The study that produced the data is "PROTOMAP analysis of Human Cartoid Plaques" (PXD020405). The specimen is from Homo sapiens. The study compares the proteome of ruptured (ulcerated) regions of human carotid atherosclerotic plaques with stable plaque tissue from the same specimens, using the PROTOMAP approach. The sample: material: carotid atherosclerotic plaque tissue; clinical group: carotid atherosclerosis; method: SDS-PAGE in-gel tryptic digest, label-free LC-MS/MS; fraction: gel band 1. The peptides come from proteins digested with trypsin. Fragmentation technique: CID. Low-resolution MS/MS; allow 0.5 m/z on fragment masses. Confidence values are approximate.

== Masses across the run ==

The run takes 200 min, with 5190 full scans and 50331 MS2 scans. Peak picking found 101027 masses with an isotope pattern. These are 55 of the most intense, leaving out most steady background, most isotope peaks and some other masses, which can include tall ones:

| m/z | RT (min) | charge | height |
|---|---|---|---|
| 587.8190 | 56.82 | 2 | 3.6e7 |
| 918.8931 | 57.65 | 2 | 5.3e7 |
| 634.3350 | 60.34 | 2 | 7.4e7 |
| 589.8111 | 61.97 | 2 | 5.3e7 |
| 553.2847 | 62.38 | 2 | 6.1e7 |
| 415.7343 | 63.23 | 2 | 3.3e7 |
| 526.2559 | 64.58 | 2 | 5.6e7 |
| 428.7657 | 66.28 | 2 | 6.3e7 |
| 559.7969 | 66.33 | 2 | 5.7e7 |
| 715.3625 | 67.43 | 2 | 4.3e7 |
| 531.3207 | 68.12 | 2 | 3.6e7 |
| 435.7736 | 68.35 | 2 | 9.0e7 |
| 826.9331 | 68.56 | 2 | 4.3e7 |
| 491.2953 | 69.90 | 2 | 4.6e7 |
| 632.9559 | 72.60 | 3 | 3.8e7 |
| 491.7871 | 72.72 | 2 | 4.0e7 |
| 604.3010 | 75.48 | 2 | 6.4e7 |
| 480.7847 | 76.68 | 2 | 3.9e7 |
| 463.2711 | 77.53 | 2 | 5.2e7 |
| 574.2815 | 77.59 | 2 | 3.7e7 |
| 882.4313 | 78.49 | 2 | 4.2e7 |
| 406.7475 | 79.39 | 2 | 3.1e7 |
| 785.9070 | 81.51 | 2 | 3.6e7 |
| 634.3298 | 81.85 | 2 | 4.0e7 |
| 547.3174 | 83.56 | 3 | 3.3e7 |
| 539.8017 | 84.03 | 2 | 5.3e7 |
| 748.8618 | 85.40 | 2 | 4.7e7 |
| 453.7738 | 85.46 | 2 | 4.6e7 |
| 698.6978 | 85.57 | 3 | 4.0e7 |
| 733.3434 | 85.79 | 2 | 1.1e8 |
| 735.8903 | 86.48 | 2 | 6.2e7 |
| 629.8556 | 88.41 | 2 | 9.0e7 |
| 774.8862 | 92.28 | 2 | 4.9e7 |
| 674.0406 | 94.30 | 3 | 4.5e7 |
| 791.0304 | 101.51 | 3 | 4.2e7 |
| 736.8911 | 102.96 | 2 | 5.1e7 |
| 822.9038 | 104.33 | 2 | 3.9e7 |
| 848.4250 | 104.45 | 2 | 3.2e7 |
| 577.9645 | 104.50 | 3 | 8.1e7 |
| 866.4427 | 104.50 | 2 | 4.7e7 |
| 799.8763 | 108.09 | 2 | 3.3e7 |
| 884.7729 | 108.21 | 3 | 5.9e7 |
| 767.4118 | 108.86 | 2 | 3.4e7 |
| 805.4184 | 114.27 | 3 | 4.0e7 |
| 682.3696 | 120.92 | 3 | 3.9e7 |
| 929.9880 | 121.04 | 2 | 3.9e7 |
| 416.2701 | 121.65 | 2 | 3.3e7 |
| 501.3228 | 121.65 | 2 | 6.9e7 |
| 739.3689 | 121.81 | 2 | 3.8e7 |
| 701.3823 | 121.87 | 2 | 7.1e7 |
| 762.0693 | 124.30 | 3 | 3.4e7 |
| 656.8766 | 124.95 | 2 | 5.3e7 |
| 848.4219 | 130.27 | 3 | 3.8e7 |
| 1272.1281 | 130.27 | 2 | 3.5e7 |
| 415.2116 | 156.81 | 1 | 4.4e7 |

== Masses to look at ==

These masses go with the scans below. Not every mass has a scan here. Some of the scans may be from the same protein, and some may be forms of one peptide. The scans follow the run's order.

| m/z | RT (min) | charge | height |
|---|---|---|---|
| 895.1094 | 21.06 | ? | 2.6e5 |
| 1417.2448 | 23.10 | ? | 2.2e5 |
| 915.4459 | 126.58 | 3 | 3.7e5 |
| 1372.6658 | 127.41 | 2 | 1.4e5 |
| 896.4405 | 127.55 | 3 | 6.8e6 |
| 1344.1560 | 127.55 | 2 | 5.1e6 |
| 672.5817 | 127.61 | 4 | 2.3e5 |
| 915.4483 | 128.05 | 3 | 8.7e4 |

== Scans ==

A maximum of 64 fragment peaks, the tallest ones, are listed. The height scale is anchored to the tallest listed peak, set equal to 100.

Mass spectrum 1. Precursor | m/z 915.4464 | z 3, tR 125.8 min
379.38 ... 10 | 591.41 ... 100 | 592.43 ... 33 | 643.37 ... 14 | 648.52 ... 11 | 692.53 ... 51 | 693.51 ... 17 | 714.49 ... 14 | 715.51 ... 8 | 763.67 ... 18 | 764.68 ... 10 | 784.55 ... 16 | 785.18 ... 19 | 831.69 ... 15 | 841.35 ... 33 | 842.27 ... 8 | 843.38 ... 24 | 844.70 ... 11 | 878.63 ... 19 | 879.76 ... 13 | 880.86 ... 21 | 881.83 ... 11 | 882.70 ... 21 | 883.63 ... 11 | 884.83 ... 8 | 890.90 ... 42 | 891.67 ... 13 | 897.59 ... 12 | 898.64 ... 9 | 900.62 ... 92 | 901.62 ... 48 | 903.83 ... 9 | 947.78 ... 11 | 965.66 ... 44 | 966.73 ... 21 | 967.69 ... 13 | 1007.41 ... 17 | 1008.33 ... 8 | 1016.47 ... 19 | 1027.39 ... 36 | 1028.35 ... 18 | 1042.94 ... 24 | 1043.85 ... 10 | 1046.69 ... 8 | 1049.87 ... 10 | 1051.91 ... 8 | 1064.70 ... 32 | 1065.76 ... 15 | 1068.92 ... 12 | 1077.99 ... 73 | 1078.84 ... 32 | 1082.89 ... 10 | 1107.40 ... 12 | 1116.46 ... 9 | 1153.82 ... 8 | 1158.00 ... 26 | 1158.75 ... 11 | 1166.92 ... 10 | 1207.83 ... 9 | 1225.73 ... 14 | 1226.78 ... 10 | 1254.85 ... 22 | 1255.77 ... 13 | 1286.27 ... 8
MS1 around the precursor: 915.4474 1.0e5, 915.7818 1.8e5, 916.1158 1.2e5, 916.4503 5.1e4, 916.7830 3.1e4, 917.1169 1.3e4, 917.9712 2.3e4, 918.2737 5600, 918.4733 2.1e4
Ions assigned:
- 379.38: y3 +GFR
- 591.41: y5 +PD
- 692.53: y6 +T
- 763.67: y7 +A
- 878.63: y8 +D
- 965.66: y9 +S
- 1064.70: y10 +V
- 1016.47: y18++
- 1051.91: y19++ +A
- 1116.46: y20++ +E
- 1166.92: y21++ +T
- 714.49: b7
- 900.62: b8 +E(cam)
- 1225.73: b11 +PEV
- 784.55: b14++ +DNL
- 841.35: b15++ +L
- 890.90: b16++ +V
- 1027.39: b19++ +SDA
- 1077.99: b20++ +T
- 1046.69: y10-H2O
- 1068.92: b20-H2O++
- 592.43: y5 isotope
- 693.51: y6 isotope
- 715.51: b7 isotope
- 764.68: y7 isotope
- 879.76: y8 isotope
- 901.62: b8 isotope
- 966.73: y9 isotope
- 1065.76: y10 isotope
- 1226.78: b11 isotope
Peptide call: AEIVTEAE(cam)PEVDNLLVSDATPDGFR (40%) or AEIVTEAEPE(cam)VDNLLVSDATPDGFR (25%) or another sequence or form (35%)
From: Tenascin (TNC, P24821), if the peptide is right

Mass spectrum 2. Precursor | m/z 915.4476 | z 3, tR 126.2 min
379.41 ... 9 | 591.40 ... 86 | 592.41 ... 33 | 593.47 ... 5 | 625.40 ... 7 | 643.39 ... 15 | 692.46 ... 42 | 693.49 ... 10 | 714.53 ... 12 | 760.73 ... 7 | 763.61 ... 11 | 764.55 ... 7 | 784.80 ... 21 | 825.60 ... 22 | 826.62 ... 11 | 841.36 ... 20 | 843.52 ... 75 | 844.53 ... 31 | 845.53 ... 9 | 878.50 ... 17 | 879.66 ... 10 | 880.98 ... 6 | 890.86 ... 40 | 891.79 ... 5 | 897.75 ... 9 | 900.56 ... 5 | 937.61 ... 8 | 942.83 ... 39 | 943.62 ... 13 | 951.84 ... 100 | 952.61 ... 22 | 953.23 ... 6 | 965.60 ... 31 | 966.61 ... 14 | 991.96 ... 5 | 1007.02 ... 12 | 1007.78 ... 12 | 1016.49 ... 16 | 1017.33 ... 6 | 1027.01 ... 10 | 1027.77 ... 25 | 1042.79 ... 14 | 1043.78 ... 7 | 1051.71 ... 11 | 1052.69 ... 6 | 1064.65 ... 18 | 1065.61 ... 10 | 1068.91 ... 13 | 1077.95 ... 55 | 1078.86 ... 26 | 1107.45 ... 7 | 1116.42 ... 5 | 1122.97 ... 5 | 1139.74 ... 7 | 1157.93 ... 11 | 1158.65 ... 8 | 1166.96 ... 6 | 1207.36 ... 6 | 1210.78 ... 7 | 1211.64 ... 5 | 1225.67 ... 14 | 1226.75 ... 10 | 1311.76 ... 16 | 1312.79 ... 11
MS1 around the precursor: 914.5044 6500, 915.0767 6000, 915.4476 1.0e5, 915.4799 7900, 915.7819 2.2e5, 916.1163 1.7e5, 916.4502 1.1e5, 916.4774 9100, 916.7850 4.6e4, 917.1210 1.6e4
Ions assigned:
- 379.41: y3 +GFR
- 591.40: y5 +PD
- 692.46: y6 +T
- 763.61: y7 +A
- 878.50: y8 +D
- 965.60: y9 +S
- 1064.65: y10 +V
- 760.73: y14++
- 951.84: y17++ +PE(cam)V
- 1051.71: y19++ +AE
- 1116.42: y20++ +E
- 643.39: b6
- 714.53: b7 +A
- 843.52: b8 +E
- 1225.67: b11 +PE(cam)V
- 784.80: b14++ +DNL
- 841.36: b15++ +L
- 890.86: b16++ +V
- 1027.01: b19++ +SDA
- 1077.95: b20++ +T
- 1042.79: y19-H2O++
- 1207.36: y22-H2O++
- 625.40: b6-H2O
- 592.41: y5 isotope
- 693.49: y6 isotope
- 764.55: y7 isotope
- 844.53: b8 isotope
- 879.66: y8 isotope
- 966.61: y9 isotope
- 1065.61: y10 isotope
- 1226.75: b11 isotope
Peptide call: AEIVTEAEPE(cam)VDNLLVSDATPDGFR (65%) or AEIVTEAEPEVD(cam)NLLVSDATPDGFR (5%) or another sequence or form (30%)
From: Tenascin (TNC, P24821), if the peptide is right

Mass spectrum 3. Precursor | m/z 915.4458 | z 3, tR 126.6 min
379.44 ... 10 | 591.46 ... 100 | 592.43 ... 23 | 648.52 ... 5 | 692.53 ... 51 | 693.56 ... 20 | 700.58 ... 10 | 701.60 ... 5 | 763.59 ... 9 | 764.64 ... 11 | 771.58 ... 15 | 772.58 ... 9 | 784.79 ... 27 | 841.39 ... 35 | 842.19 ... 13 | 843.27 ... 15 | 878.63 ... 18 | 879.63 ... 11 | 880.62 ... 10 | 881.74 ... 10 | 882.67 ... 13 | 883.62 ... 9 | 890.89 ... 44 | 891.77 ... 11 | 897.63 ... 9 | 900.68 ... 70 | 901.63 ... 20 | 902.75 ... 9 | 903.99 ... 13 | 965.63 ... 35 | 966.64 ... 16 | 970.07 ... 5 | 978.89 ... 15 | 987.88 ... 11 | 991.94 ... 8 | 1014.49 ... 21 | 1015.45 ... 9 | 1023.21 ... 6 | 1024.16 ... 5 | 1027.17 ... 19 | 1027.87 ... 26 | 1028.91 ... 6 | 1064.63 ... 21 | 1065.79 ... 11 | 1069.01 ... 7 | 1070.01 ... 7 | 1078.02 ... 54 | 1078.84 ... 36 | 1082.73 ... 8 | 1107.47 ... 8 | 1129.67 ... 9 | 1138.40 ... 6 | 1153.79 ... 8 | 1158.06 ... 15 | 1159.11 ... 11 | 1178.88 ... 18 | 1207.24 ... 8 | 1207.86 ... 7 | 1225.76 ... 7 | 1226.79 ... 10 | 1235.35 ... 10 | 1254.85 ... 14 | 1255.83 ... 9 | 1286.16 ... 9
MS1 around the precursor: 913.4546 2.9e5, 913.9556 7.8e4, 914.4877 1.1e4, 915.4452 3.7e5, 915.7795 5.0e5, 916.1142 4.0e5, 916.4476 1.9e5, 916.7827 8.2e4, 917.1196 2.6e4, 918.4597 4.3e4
Ions assigned:
- 379.44: y3 +GFR
- 591.46: y5 +PD
- 692.53: y6 +T
- 763.59: y7 +A
- 878.63: y8 +D
- 965.63: y9 +S
- 1064.63: y10 +V
- 987.88: y18++
- 1023.21: y19++ +A
- 1138.40: y21++ +TE
- 700.58: b6
- 771.58: b7 +A
- 900.68: b8 +E
- 1225.76: b11 +PEV
- 784.79: b14++ +DNL
- 841.39: b15++ +L
- 890.89: b16++ +V
- 991.94: b18++ +SD
- 1027.17: b19++ +A
- 1078.02: b20++ +T
- 1178.88: y22-H2O++
- 1207.86: b11-H2O
- 592.43: y5 isotope
- 693.56: y6 isotope
- 701.60: b6 isotope
- 772.58: b7 isotope
- 879.63: y8 isotope
- 901.63: b8 isotope
- 966.64: y9 isotope
- 1065.79: y10 isotope
Peptide call: AE(cam)IVTEAEPEVDNLLVSDATPDGFR (30%) or AEIVTE(cam)AEPEVDNLLVSDATPDGFR (25%) or (cam)-AEIVTEAEPEVDNLLVSDATPDGFR (15%) or another sequence or form (30%)
From: Tenascin (TNC, P24821), if the peptide is right

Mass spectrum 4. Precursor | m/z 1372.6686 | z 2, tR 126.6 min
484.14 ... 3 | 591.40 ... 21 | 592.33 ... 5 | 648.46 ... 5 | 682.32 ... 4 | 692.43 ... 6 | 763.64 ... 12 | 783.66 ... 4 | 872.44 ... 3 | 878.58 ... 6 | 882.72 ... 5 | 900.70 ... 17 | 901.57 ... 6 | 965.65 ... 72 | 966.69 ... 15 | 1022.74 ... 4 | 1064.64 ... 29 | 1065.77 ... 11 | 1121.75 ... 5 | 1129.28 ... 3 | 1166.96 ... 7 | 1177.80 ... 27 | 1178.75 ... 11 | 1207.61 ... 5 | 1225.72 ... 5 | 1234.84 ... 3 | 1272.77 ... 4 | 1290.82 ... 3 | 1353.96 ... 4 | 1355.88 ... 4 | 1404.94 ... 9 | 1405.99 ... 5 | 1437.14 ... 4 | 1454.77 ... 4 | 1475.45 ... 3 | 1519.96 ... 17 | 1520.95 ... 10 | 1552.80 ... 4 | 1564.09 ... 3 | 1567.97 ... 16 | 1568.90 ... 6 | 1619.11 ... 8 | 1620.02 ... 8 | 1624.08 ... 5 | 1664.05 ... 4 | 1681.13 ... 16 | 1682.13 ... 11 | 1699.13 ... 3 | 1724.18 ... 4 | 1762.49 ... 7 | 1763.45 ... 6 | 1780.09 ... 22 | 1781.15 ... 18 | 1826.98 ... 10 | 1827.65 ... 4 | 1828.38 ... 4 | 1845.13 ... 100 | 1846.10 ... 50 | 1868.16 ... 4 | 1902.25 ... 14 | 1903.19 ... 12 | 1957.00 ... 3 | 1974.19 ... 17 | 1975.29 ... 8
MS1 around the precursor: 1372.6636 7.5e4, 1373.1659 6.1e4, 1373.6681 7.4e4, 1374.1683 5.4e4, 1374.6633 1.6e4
Ions assigned:
- 591.40: y5
- 692.43: y6 +T
- 763.64: y7 +A
- 878.58: y8 +D
- 965.65: y9 +S
- 1064.64: y10 +V
- 1177.80: y11 +L
- 1290.82: y12 +L
- 1404.94: y13 +N
- 1519.96: y14 +D
- 1619.11: y15 +V
- 1845.13: y17 +PE
- 1974.19: y18 +E
- 1166.96: y21++ +TE(cam)A
- 900.70: b8
- 1225.72: b11 +PEV
- 1454.77: b13 +DN
- 1567.97: b14 +L
- 1681.13: b15 +L
- 1780.09: b16 +V
- 882.72: b8-H2O
- 1664.05: b15-NH3
- 592.33: y5 isotope
- 901.57: b8 isotope
- 966.69: y9 isotope
- 1065.77: y10 isotope
- 1178.75: y11 isotope
- 1405.99: y13 isotope
- 1520.95: y14 isotope
- 1568.90: b14 isotope
- 1620.02: y15 isotope
- 1682.13: b15 isotope
- 1781.15: b16 isotope
- 1846.10: y17 isotope
- 1975.29: y18 isotope
Peptide call: AEIVTE(cam)AEPEVDNLLVSDATPDGFR (35%) or (cam)-AEIVTEAEPEVDNLLVSDATPDGFR (20%) or AE(cam)IVTEAEPEVDNLLVSDATPDGFR (15%) or another sequence or form (30%)
From: Tenascin (TNC, P24821), if the peptide is right

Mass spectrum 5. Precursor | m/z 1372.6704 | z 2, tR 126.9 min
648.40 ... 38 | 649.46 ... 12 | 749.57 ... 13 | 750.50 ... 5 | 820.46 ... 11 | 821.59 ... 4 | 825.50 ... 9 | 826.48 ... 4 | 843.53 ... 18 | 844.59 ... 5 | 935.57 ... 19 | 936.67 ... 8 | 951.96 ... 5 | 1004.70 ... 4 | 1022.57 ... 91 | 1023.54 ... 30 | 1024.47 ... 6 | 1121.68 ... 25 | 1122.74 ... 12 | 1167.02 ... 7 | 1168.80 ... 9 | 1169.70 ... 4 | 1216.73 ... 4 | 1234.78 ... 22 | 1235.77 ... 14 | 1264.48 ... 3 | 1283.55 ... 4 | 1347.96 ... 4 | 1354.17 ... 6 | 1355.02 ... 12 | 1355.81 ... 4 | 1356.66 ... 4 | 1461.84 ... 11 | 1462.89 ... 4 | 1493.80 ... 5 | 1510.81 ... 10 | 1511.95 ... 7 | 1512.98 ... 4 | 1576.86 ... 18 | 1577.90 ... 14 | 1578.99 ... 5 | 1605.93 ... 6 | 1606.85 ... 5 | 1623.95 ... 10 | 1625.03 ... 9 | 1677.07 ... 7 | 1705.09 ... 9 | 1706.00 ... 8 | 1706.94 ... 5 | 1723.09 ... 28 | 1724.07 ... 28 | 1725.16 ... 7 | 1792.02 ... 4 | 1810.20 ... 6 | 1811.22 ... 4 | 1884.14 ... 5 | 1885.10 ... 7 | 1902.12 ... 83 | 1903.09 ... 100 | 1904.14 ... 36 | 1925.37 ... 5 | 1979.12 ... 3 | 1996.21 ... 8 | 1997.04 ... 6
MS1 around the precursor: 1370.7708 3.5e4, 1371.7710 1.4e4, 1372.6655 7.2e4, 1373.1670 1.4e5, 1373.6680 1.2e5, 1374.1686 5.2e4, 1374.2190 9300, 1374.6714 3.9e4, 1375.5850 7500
Ions assigned:
- 648.40: y5
- 749.57: y6 +T
- 820.46: y7 +A
- 935.57: y8 +D
- 1022.57: y9 +S
- 1121.68: y10 +V
- 1234.78: y11 +L
- 1347.96: y12 +L
- 1461.84: y13 +N
- 1576.86: y14 +D
- 1902.12: y17 +PEV
- 843.53: b8
- 1168.80: b11 +PEV
- 1510.81: b14 +DNL
- 1623.95: b15 +L
- 1723.09: b16 +V
- 1810.20: b17 +S
- 1996.21: b19 +DA
- 1004.70: y9-H2O
- 1216.73: y11-H2O
- 1884.14: y17-H2O
- 1885.10: y17-NH3
- 825.50: b8-H2O
- 1493.80: b14-NH3
- 1605.93: b15-H2O
- 1705.09: b16-H2O
- 1792.02: b17-H2O
- 1979.12: b19-NH3
- 649.46: y5 isotope
- 750.50: y6 isotope
- 821.59: y7 isotope
- 844.59: b8 isotope
- 936.67: y8 isotope
- 1023.54: y9 isotope
- 1122.74: y10 isotope
- 1169.70: b11 isotope
- 1235.77: y11 isotope
- 1462.89: y13 isotope
- 1511.95: b14 isotope
- 1577.90: y14 isotope
- 1625.03: b15 isotope
- 1724.07: b16 isotope
- 1811.22: b17 isotope
- 1903.09: y17 isotope
- 1997.04: b19 isotope
Peptide call: AEIVTEAEPEVDNLLVSDATPD(cam)GFR (70%) or another sequence or form (30%)
From: Tenascin (TNC, P24821), if the peptide is right

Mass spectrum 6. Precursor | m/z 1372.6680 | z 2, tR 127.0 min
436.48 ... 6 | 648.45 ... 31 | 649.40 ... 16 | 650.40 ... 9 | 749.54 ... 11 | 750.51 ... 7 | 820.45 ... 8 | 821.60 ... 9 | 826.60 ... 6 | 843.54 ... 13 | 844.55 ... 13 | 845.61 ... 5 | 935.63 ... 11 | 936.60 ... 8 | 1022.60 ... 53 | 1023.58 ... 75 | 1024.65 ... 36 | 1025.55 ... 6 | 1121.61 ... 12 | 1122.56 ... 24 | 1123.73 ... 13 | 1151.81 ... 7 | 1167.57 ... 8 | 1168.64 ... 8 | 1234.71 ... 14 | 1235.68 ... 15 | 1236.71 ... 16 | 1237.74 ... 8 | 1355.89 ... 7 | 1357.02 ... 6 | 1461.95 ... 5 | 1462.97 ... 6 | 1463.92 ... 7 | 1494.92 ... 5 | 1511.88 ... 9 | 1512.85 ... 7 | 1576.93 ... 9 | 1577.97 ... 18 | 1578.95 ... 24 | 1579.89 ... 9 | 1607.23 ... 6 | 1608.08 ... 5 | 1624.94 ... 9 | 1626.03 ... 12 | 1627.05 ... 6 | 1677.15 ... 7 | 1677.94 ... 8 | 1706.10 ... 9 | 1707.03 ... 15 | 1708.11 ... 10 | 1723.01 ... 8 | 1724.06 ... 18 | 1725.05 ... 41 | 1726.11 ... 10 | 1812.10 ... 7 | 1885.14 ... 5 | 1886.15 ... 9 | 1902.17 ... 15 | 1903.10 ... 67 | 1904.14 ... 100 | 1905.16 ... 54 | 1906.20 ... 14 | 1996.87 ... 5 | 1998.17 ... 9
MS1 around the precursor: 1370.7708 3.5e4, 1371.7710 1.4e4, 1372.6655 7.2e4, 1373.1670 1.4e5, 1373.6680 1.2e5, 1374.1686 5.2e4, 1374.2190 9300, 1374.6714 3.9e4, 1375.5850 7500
Ions assigned:
- 648.45: y5
- 749.54: y6 +T
- 820.45: y7 +A
- 935.63: y8 +D
- 1022.60: y9 +S
- 1121.61: y10 +V
- 1234.71: y11 +L
- 1461.95: y13 +NL
- 1576.93: y14 +D
- 1902.17: y17 +PEV
- 843.54: b8
- 1168.64: b11 +PEV
- 1723.01: b16
- 1885.14: y17-NH3
- 826.60: b8-NH3
- 649.40: y5 isotope
- 750.51: y6 isotope
- 936.60: y8 isotope
- 1462.97: y13 isotope
Peptide call: AEIVTEAEPEVDNLLVSDATPD(cam)GFR (35%) or another sequence or form (65%)
From: Tenascin (TNC, P24821), if the peptide is right

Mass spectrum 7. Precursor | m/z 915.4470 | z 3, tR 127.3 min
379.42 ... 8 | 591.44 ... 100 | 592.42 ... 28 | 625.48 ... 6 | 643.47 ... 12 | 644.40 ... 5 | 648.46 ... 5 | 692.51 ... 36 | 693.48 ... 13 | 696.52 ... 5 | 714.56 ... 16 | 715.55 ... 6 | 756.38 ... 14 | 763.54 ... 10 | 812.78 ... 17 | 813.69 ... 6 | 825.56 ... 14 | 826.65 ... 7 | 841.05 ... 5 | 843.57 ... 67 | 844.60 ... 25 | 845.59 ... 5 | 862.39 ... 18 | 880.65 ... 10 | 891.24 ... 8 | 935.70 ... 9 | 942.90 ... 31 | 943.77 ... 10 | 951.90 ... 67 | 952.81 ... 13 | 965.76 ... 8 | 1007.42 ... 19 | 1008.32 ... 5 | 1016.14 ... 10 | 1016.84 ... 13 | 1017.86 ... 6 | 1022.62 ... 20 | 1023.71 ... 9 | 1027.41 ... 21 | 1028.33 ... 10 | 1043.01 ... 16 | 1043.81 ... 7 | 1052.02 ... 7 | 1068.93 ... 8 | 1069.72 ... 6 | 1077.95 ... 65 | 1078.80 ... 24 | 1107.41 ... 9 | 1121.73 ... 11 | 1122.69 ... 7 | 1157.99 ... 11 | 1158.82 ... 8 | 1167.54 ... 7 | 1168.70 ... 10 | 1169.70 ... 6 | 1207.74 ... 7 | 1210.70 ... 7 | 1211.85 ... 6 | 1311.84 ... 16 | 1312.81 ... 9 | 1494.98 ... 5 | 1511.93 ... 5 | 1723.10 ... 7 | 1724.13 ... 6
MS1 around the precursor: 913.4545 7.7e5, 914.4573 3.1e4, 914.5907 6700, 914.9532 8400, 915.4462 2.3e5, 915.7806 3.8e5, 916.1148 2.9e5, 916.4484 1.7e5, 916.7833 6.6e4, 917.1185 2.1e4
Ions assigned:
- 379.42: y3 +GFR
- 591.44: y5 +PD
- 692.51: y6 +T
- 763.54: y7 +A
- 935.70: y8 +D(cam)
- 1022.62: y9 +S
- 1121.73: y10 +V
- 951.90: y17++
- 1016.14: y18++ +E
- 643.47: b6
- 714.56: b7 +A
- 843.57: b8 +E
- 1168.70: b11 +PEV
- 812.78: b15++
- 1723.10: b16 +V
- 862.39: b16++
- 1027.41: b19++ +SD(cam)A
- 1077.95: b20++ +T
- 1107.41: y20-H2O++
- 625.48: b6-H2O
- 696.52: b7-H2O
- 825.56: b8-H2O
- 1068.93: b20-H2O++
- 592.42: y5 isotope
- 644.40: b6 isotope
- 693.48: y6 isotope
- 715.55: b7 isotope
- 826.65: b8-H2O isotope
- 844.60: b8 isotope
- 1023.71: y9 isotope
- 1122.69: y10 isotope
- 1169.70: b11 isotope
- 1724.13: b16 isotope
Peptide call: AEIVTEAEPEVDNLLVSD(cam)ATPDGFR (90%)
From: Tenascin (TNC, P24821)

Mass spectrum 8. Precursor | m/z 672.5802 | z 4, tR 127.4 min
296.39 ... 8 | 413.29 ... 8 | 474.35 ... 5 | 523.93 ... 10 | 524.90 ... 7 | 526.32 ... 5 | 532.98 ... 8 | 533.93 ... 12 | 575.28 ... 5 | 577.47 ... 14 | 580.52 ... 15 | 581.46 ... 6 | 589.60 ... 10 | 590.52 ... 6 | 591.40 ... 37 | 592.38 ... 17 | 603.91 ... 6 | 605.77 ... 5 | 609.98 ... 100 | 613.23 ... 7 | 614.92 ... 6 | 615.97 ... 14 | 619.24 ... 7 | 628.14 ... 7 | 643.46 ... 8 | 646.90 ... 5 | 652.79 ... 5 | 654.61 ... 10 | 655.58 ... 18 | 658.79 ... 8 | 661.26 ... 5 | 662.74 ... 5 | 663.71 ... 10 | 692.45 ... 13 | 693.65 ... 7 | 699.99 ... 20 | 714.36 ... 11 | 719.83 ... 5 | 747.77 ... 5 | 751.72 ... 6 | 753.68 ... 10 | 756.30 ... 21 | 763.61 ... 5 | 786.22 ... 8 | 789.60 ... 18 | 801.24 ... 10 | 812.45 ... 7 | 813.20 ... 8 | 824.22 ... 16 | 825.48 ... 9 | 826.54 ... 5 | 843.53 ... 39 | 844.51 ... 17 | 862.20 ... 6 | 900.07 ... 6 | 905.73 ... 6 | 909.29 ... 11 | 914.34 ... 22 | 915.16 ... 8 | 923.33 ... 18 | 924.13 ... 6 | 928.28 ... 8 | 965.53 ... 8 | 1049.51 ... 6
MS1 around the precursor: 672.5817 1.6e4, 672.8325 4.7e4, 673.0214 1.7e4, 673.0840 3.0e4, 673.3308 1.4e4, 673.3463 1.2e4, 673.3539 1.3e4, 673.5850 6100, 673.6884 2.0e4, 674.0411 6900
Against scan 7, this peptide measures about 57.03 Da lighter. Recurring here: that scan's b6, b7, b8, b16++, y5, y6 and y7. Shifted by that mass, divided by the ion's charge: that scan's y9 to 965.53, y17++ to 923.33.
Ions assigned:
- 591.40: y5
- 692.45: y6 +T
- 763.61: y7 +A
- 965.53: y9 +SD
- 589.60: y11++ +LV
- 923.33: y17++
- 413.29: b4
- 643.46: b6 +TE
- 714.36: b7 +A
- 843.53: b8 +E
- 756.30: b14++
- 862.20: b16++ +LV
- 905.73: b17++ +S
- 825.48: b8-H2O
- 592.38: y5 isotope
- 826.54: b8-H2O isotope
- 844.51: b8 isotope
Peptide call: AEIVTEAEPEVDNLLVSDATPDGFR (90%)
From: Tenascin (TNC, P24821)

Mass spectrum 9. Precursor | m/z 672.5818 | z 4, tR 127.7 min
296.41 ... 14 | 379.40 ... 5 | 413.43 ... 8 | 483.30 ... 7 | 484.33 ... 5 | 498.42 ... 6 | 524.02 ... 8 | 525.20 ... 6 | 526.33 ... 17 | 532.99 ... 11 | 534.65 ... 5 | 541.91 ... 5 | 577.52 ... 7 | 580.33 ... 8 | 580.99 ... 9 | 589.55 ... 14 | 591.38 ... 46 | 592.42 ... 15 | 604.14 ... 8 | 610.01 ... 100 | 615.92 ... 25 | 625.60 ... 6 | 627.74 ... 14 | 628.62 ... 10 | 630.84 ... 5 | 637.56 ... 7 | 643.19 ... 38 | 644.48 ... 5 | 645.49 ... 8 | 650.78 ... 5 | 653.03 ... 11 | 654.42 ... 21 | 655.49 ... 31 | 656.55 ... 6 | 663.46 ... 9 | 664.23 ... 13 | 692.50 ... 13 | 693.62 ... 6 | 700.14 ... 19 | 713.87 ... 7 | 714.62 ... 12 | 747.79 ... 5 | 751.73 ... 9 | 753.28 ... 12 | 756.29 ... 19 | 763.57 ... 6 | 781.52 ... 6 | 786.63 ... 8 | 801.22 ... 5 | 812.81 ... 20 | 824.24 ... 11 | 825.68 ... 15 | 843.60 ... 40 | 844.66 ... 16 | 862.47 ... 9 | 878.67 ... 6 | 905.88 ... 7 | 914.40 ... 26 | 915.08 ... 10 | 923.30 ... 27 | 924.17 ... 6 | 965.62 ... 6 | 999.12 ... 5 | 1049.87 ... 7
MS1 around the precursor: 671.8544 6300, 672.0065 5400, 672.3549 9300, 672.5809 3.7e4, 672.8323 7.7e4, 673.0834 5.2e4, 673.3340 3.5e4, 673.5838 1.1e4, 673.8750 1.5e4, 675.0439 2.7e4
The same precursor as scan 8 and at about the same time. Recurring here: scan 8's b8, b14++, y5, y6, y7, y9, y11++ and y17++.
Ions assigned:
- 379.40: y3 +GFR
- 591.38: y5 +PD
- 692.50: y6 +T
- 763.57: y7 +A
- 878.67: y8 +D
- 965.62: y9 +S
- 532.99: y10++ +V
- 589.55: y11++ +L
- 923.30: y17++
- 413.43: b4
- 714.62: b7 +TEA
- 843.60: b8 +E
- 756.29: b14++
- 812.81: b15++ +L
- 751.73: y14-H2O++
- 296.41: y5++ or b3-H2O
- 592.42: y5 isotope
- 693.62: y6 isotope
- 844.66: b8 isotope
Peptide call: AEIVTEAEPEVDNLLVSDATPDGFR (99%)
From: Tenascin (TNC, P24821)

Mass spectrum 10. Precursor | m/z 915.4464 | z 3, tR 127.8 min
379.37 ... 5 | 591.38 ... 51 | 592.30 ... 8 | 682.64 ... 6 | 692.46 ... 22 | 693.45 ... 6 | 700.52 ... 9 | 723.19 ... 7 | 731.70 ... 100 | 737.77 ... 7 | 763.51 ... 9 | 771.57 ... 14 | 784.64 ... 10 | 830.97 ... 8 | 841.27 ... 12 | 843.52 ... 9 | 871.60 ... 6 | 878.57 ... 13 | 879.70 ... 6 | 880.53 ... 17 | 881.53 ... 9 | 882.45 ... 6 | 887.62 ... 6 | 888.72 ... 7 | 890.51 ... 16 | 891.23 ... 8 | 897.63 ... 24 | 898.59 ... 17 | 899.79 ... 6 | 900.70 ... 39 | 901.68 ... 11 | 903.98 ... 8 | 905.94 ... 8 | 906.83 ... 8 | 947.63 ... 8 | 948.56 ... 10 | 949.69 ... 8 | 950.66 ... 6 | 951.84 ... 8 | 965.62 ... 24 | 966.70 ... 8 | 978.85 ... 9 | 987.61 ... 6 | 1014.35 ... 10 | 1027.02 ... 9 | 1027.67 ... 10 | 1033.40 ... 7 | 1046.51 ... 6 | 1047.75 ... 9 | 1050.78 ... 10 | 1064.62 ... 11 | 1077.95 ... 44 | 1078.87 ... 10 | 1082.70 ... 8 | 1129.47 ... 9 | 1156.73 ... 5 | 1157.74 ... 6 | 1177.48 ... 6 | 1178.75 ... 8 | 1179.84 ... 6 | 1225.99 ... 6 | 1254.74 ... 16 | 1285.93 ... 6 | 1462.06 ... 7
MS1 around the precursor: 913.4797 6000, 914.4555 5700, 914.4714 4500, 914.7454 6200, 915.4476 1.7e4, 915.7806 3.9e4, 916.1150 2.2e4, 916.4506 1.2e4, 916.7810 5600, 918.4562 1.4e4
Ions assigned:
- 379.37: y3 +GFR
- 591.38: y5 +PD
- 692.46: y6 +T
- 763.51: y7 +A
- 878.57: y8 +D
- 965.62: y9 +S
- 1064.62: y10 +V
- 987.61: y18++
- 700.52: b6
- 771.57: b7 +A
- 900.70: b8 +E
- 784.64: b14++
- 841.27: b15++ +L
- 890.51: b16++ +V
- 1027.02: b19++ +SDA
- 1077.95: b20++ +T
- 1285.93: b24++
- 947.63: y9-H2O
- 948.56: y9-NH3
- 978.85: y18-H2O++
- 1014.35: y19-H2O++
- 1157.74: y21-H2O++
- 592.30: y5 isotope
- 693.45: y6 isotope
- 879.70: y8 isotope
- 901.68: b8 isotope
- 966.70: y9 isotope
Peptide call: AEIVTE(cam)AEPEVDNLLVSDATPDGFR (25%) or AE(cam)IVTEAEPEVDNLLVSDATPDGFR (25%) or (cam)-AEIVTEAEPEVDNLLVSDATPDGFR (20%) or another sequence or form (30%)
From: Tenascin (TNC, P24821), if the peptide is right

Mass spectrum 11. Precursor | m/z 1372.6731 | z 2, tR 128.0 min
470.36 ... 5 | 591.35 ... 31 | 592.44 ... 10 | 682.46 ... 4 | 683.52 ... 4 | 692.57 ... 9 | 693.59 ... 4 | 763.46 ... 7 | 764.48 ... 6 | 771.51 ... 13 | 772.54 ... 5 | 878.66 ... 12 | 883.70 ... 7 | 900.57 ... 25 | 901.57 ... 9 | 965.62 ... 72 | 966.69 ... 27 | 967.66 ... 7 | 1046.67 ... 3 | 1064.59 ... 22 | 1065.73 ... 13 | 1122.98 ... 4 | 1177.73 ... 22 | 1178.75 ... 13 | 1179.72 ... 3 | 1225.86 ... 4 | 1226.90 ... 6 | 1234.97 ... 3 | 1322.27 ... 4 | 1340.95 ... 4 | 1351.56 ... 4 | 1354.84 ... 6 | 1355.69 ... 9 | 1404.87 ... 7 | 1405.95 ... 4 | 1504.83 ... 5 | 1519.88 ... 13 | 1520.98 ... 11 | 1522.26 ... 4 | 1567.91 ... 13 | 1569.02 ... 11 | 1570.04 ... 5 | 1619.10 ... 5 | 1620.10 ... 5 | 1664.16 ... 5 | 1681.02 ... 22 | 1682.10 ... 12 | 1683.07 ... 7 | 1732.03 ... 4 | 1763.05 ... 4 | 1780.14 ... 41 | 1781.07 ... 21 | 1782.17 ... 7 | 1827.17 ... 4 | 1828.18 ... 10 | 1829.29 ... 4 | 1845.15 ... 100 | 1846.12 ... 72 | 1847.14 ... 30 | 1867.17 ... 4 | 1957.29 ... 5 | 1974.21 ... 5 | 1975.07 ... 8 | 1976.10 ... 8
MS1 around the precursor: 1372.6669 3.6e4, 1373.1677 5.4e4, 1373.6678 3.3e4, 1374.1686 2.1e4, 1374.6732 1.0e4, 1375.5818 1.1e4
Same neutral mass as scan 7, in a different charge state. A modification may sit on another residue here, which would move the fragments between the two sites. Recurring here: that scan's y5, y6 and y7.
Ions assigned:
- 591.35: y5
- 692.57: y6 +T
- 763.46: y7 +A
- 878.66: y8 +D
- 965.62: y9 +S
- 1064.59: y10 +V
- 1177.73: y11 +L
- 1404.87: y13 +NL
- 1519.88: y14 +D
- 1619.10: y15 +V
- 1845.15: y17 +PE
- 1974.21: y18 +E
- 470.36: b4
- 771.51: b7 +TEA
- 900.57: b8 +E
- 1225.86: b11 +PEV
- 1340.95: b12 +D
- 1567.91: b14 +NL
- 1681.02: b15 +L
- 1780.14: b16 +V
- 1867.17: b17 +S
- 1046.67: y10-H2O
- 1827.17: y17-H2O
- 682.46: b6-H2O
- 1763.05: b16-NH3
- 592.44: y5 isotope
- 693.59: y6 isotope
- 772.54: b7 isotope
- 901.57: b8 isotope
- 966.69: y9 isotope
- 1065.73: y10 isotope
- 1178.75: y11 isotope
- 1405.95: y13 isotope
- 1520.98: y14 isotope
- 1569.02: b14 isotope
- 1620.10: y15 isotope
- 1682.10: b15 isotope
- 1781.07: b16 isotope
- 1846.12: y17 isotope
- 1975.07: y18 isotope
Peptide call: (cam)-AEIVTEAEPEVDNLLVSDATPDGFR (65%) or AE(cam)IVTEAEPEVDNLLVSDATPDGFR (5%) or another sequence or form (30%)
From: Tenascin (TNC, P24821), if the peptide is right

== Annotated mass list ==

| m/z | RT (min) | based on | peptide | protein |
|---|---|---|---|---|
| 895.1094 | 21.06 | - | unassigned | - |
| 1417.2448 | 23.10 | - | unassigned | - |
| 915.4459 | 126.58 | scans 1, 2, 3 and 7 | AEIVTEAEPEVDNLLVSD(cam)ATPDGFR | TNC |
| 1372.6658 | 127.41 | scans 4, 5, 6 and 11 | AEIVTEAEPEVDNLLVSDATPD(cam)GFR (uncertain) | TNC, if the peptide is right |
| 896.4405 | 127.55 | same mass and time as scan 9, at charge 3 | AEIVTEAEPEVDNLLVSDATPDGFR | TNC |
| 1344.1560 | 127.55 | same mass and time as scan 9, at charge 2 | AEIVTEAEPEVDNLLVSDATPDGFR | TNC |
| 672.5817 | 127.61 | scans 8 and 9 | AEIVTEAEPEVDNLLVSDATPDGFR | TNC |
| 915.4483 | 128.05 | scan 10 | AEIVTE(cam)AEPEVDNLLVSDATPDGFR (only a guess) | TNC, if the peptide is right |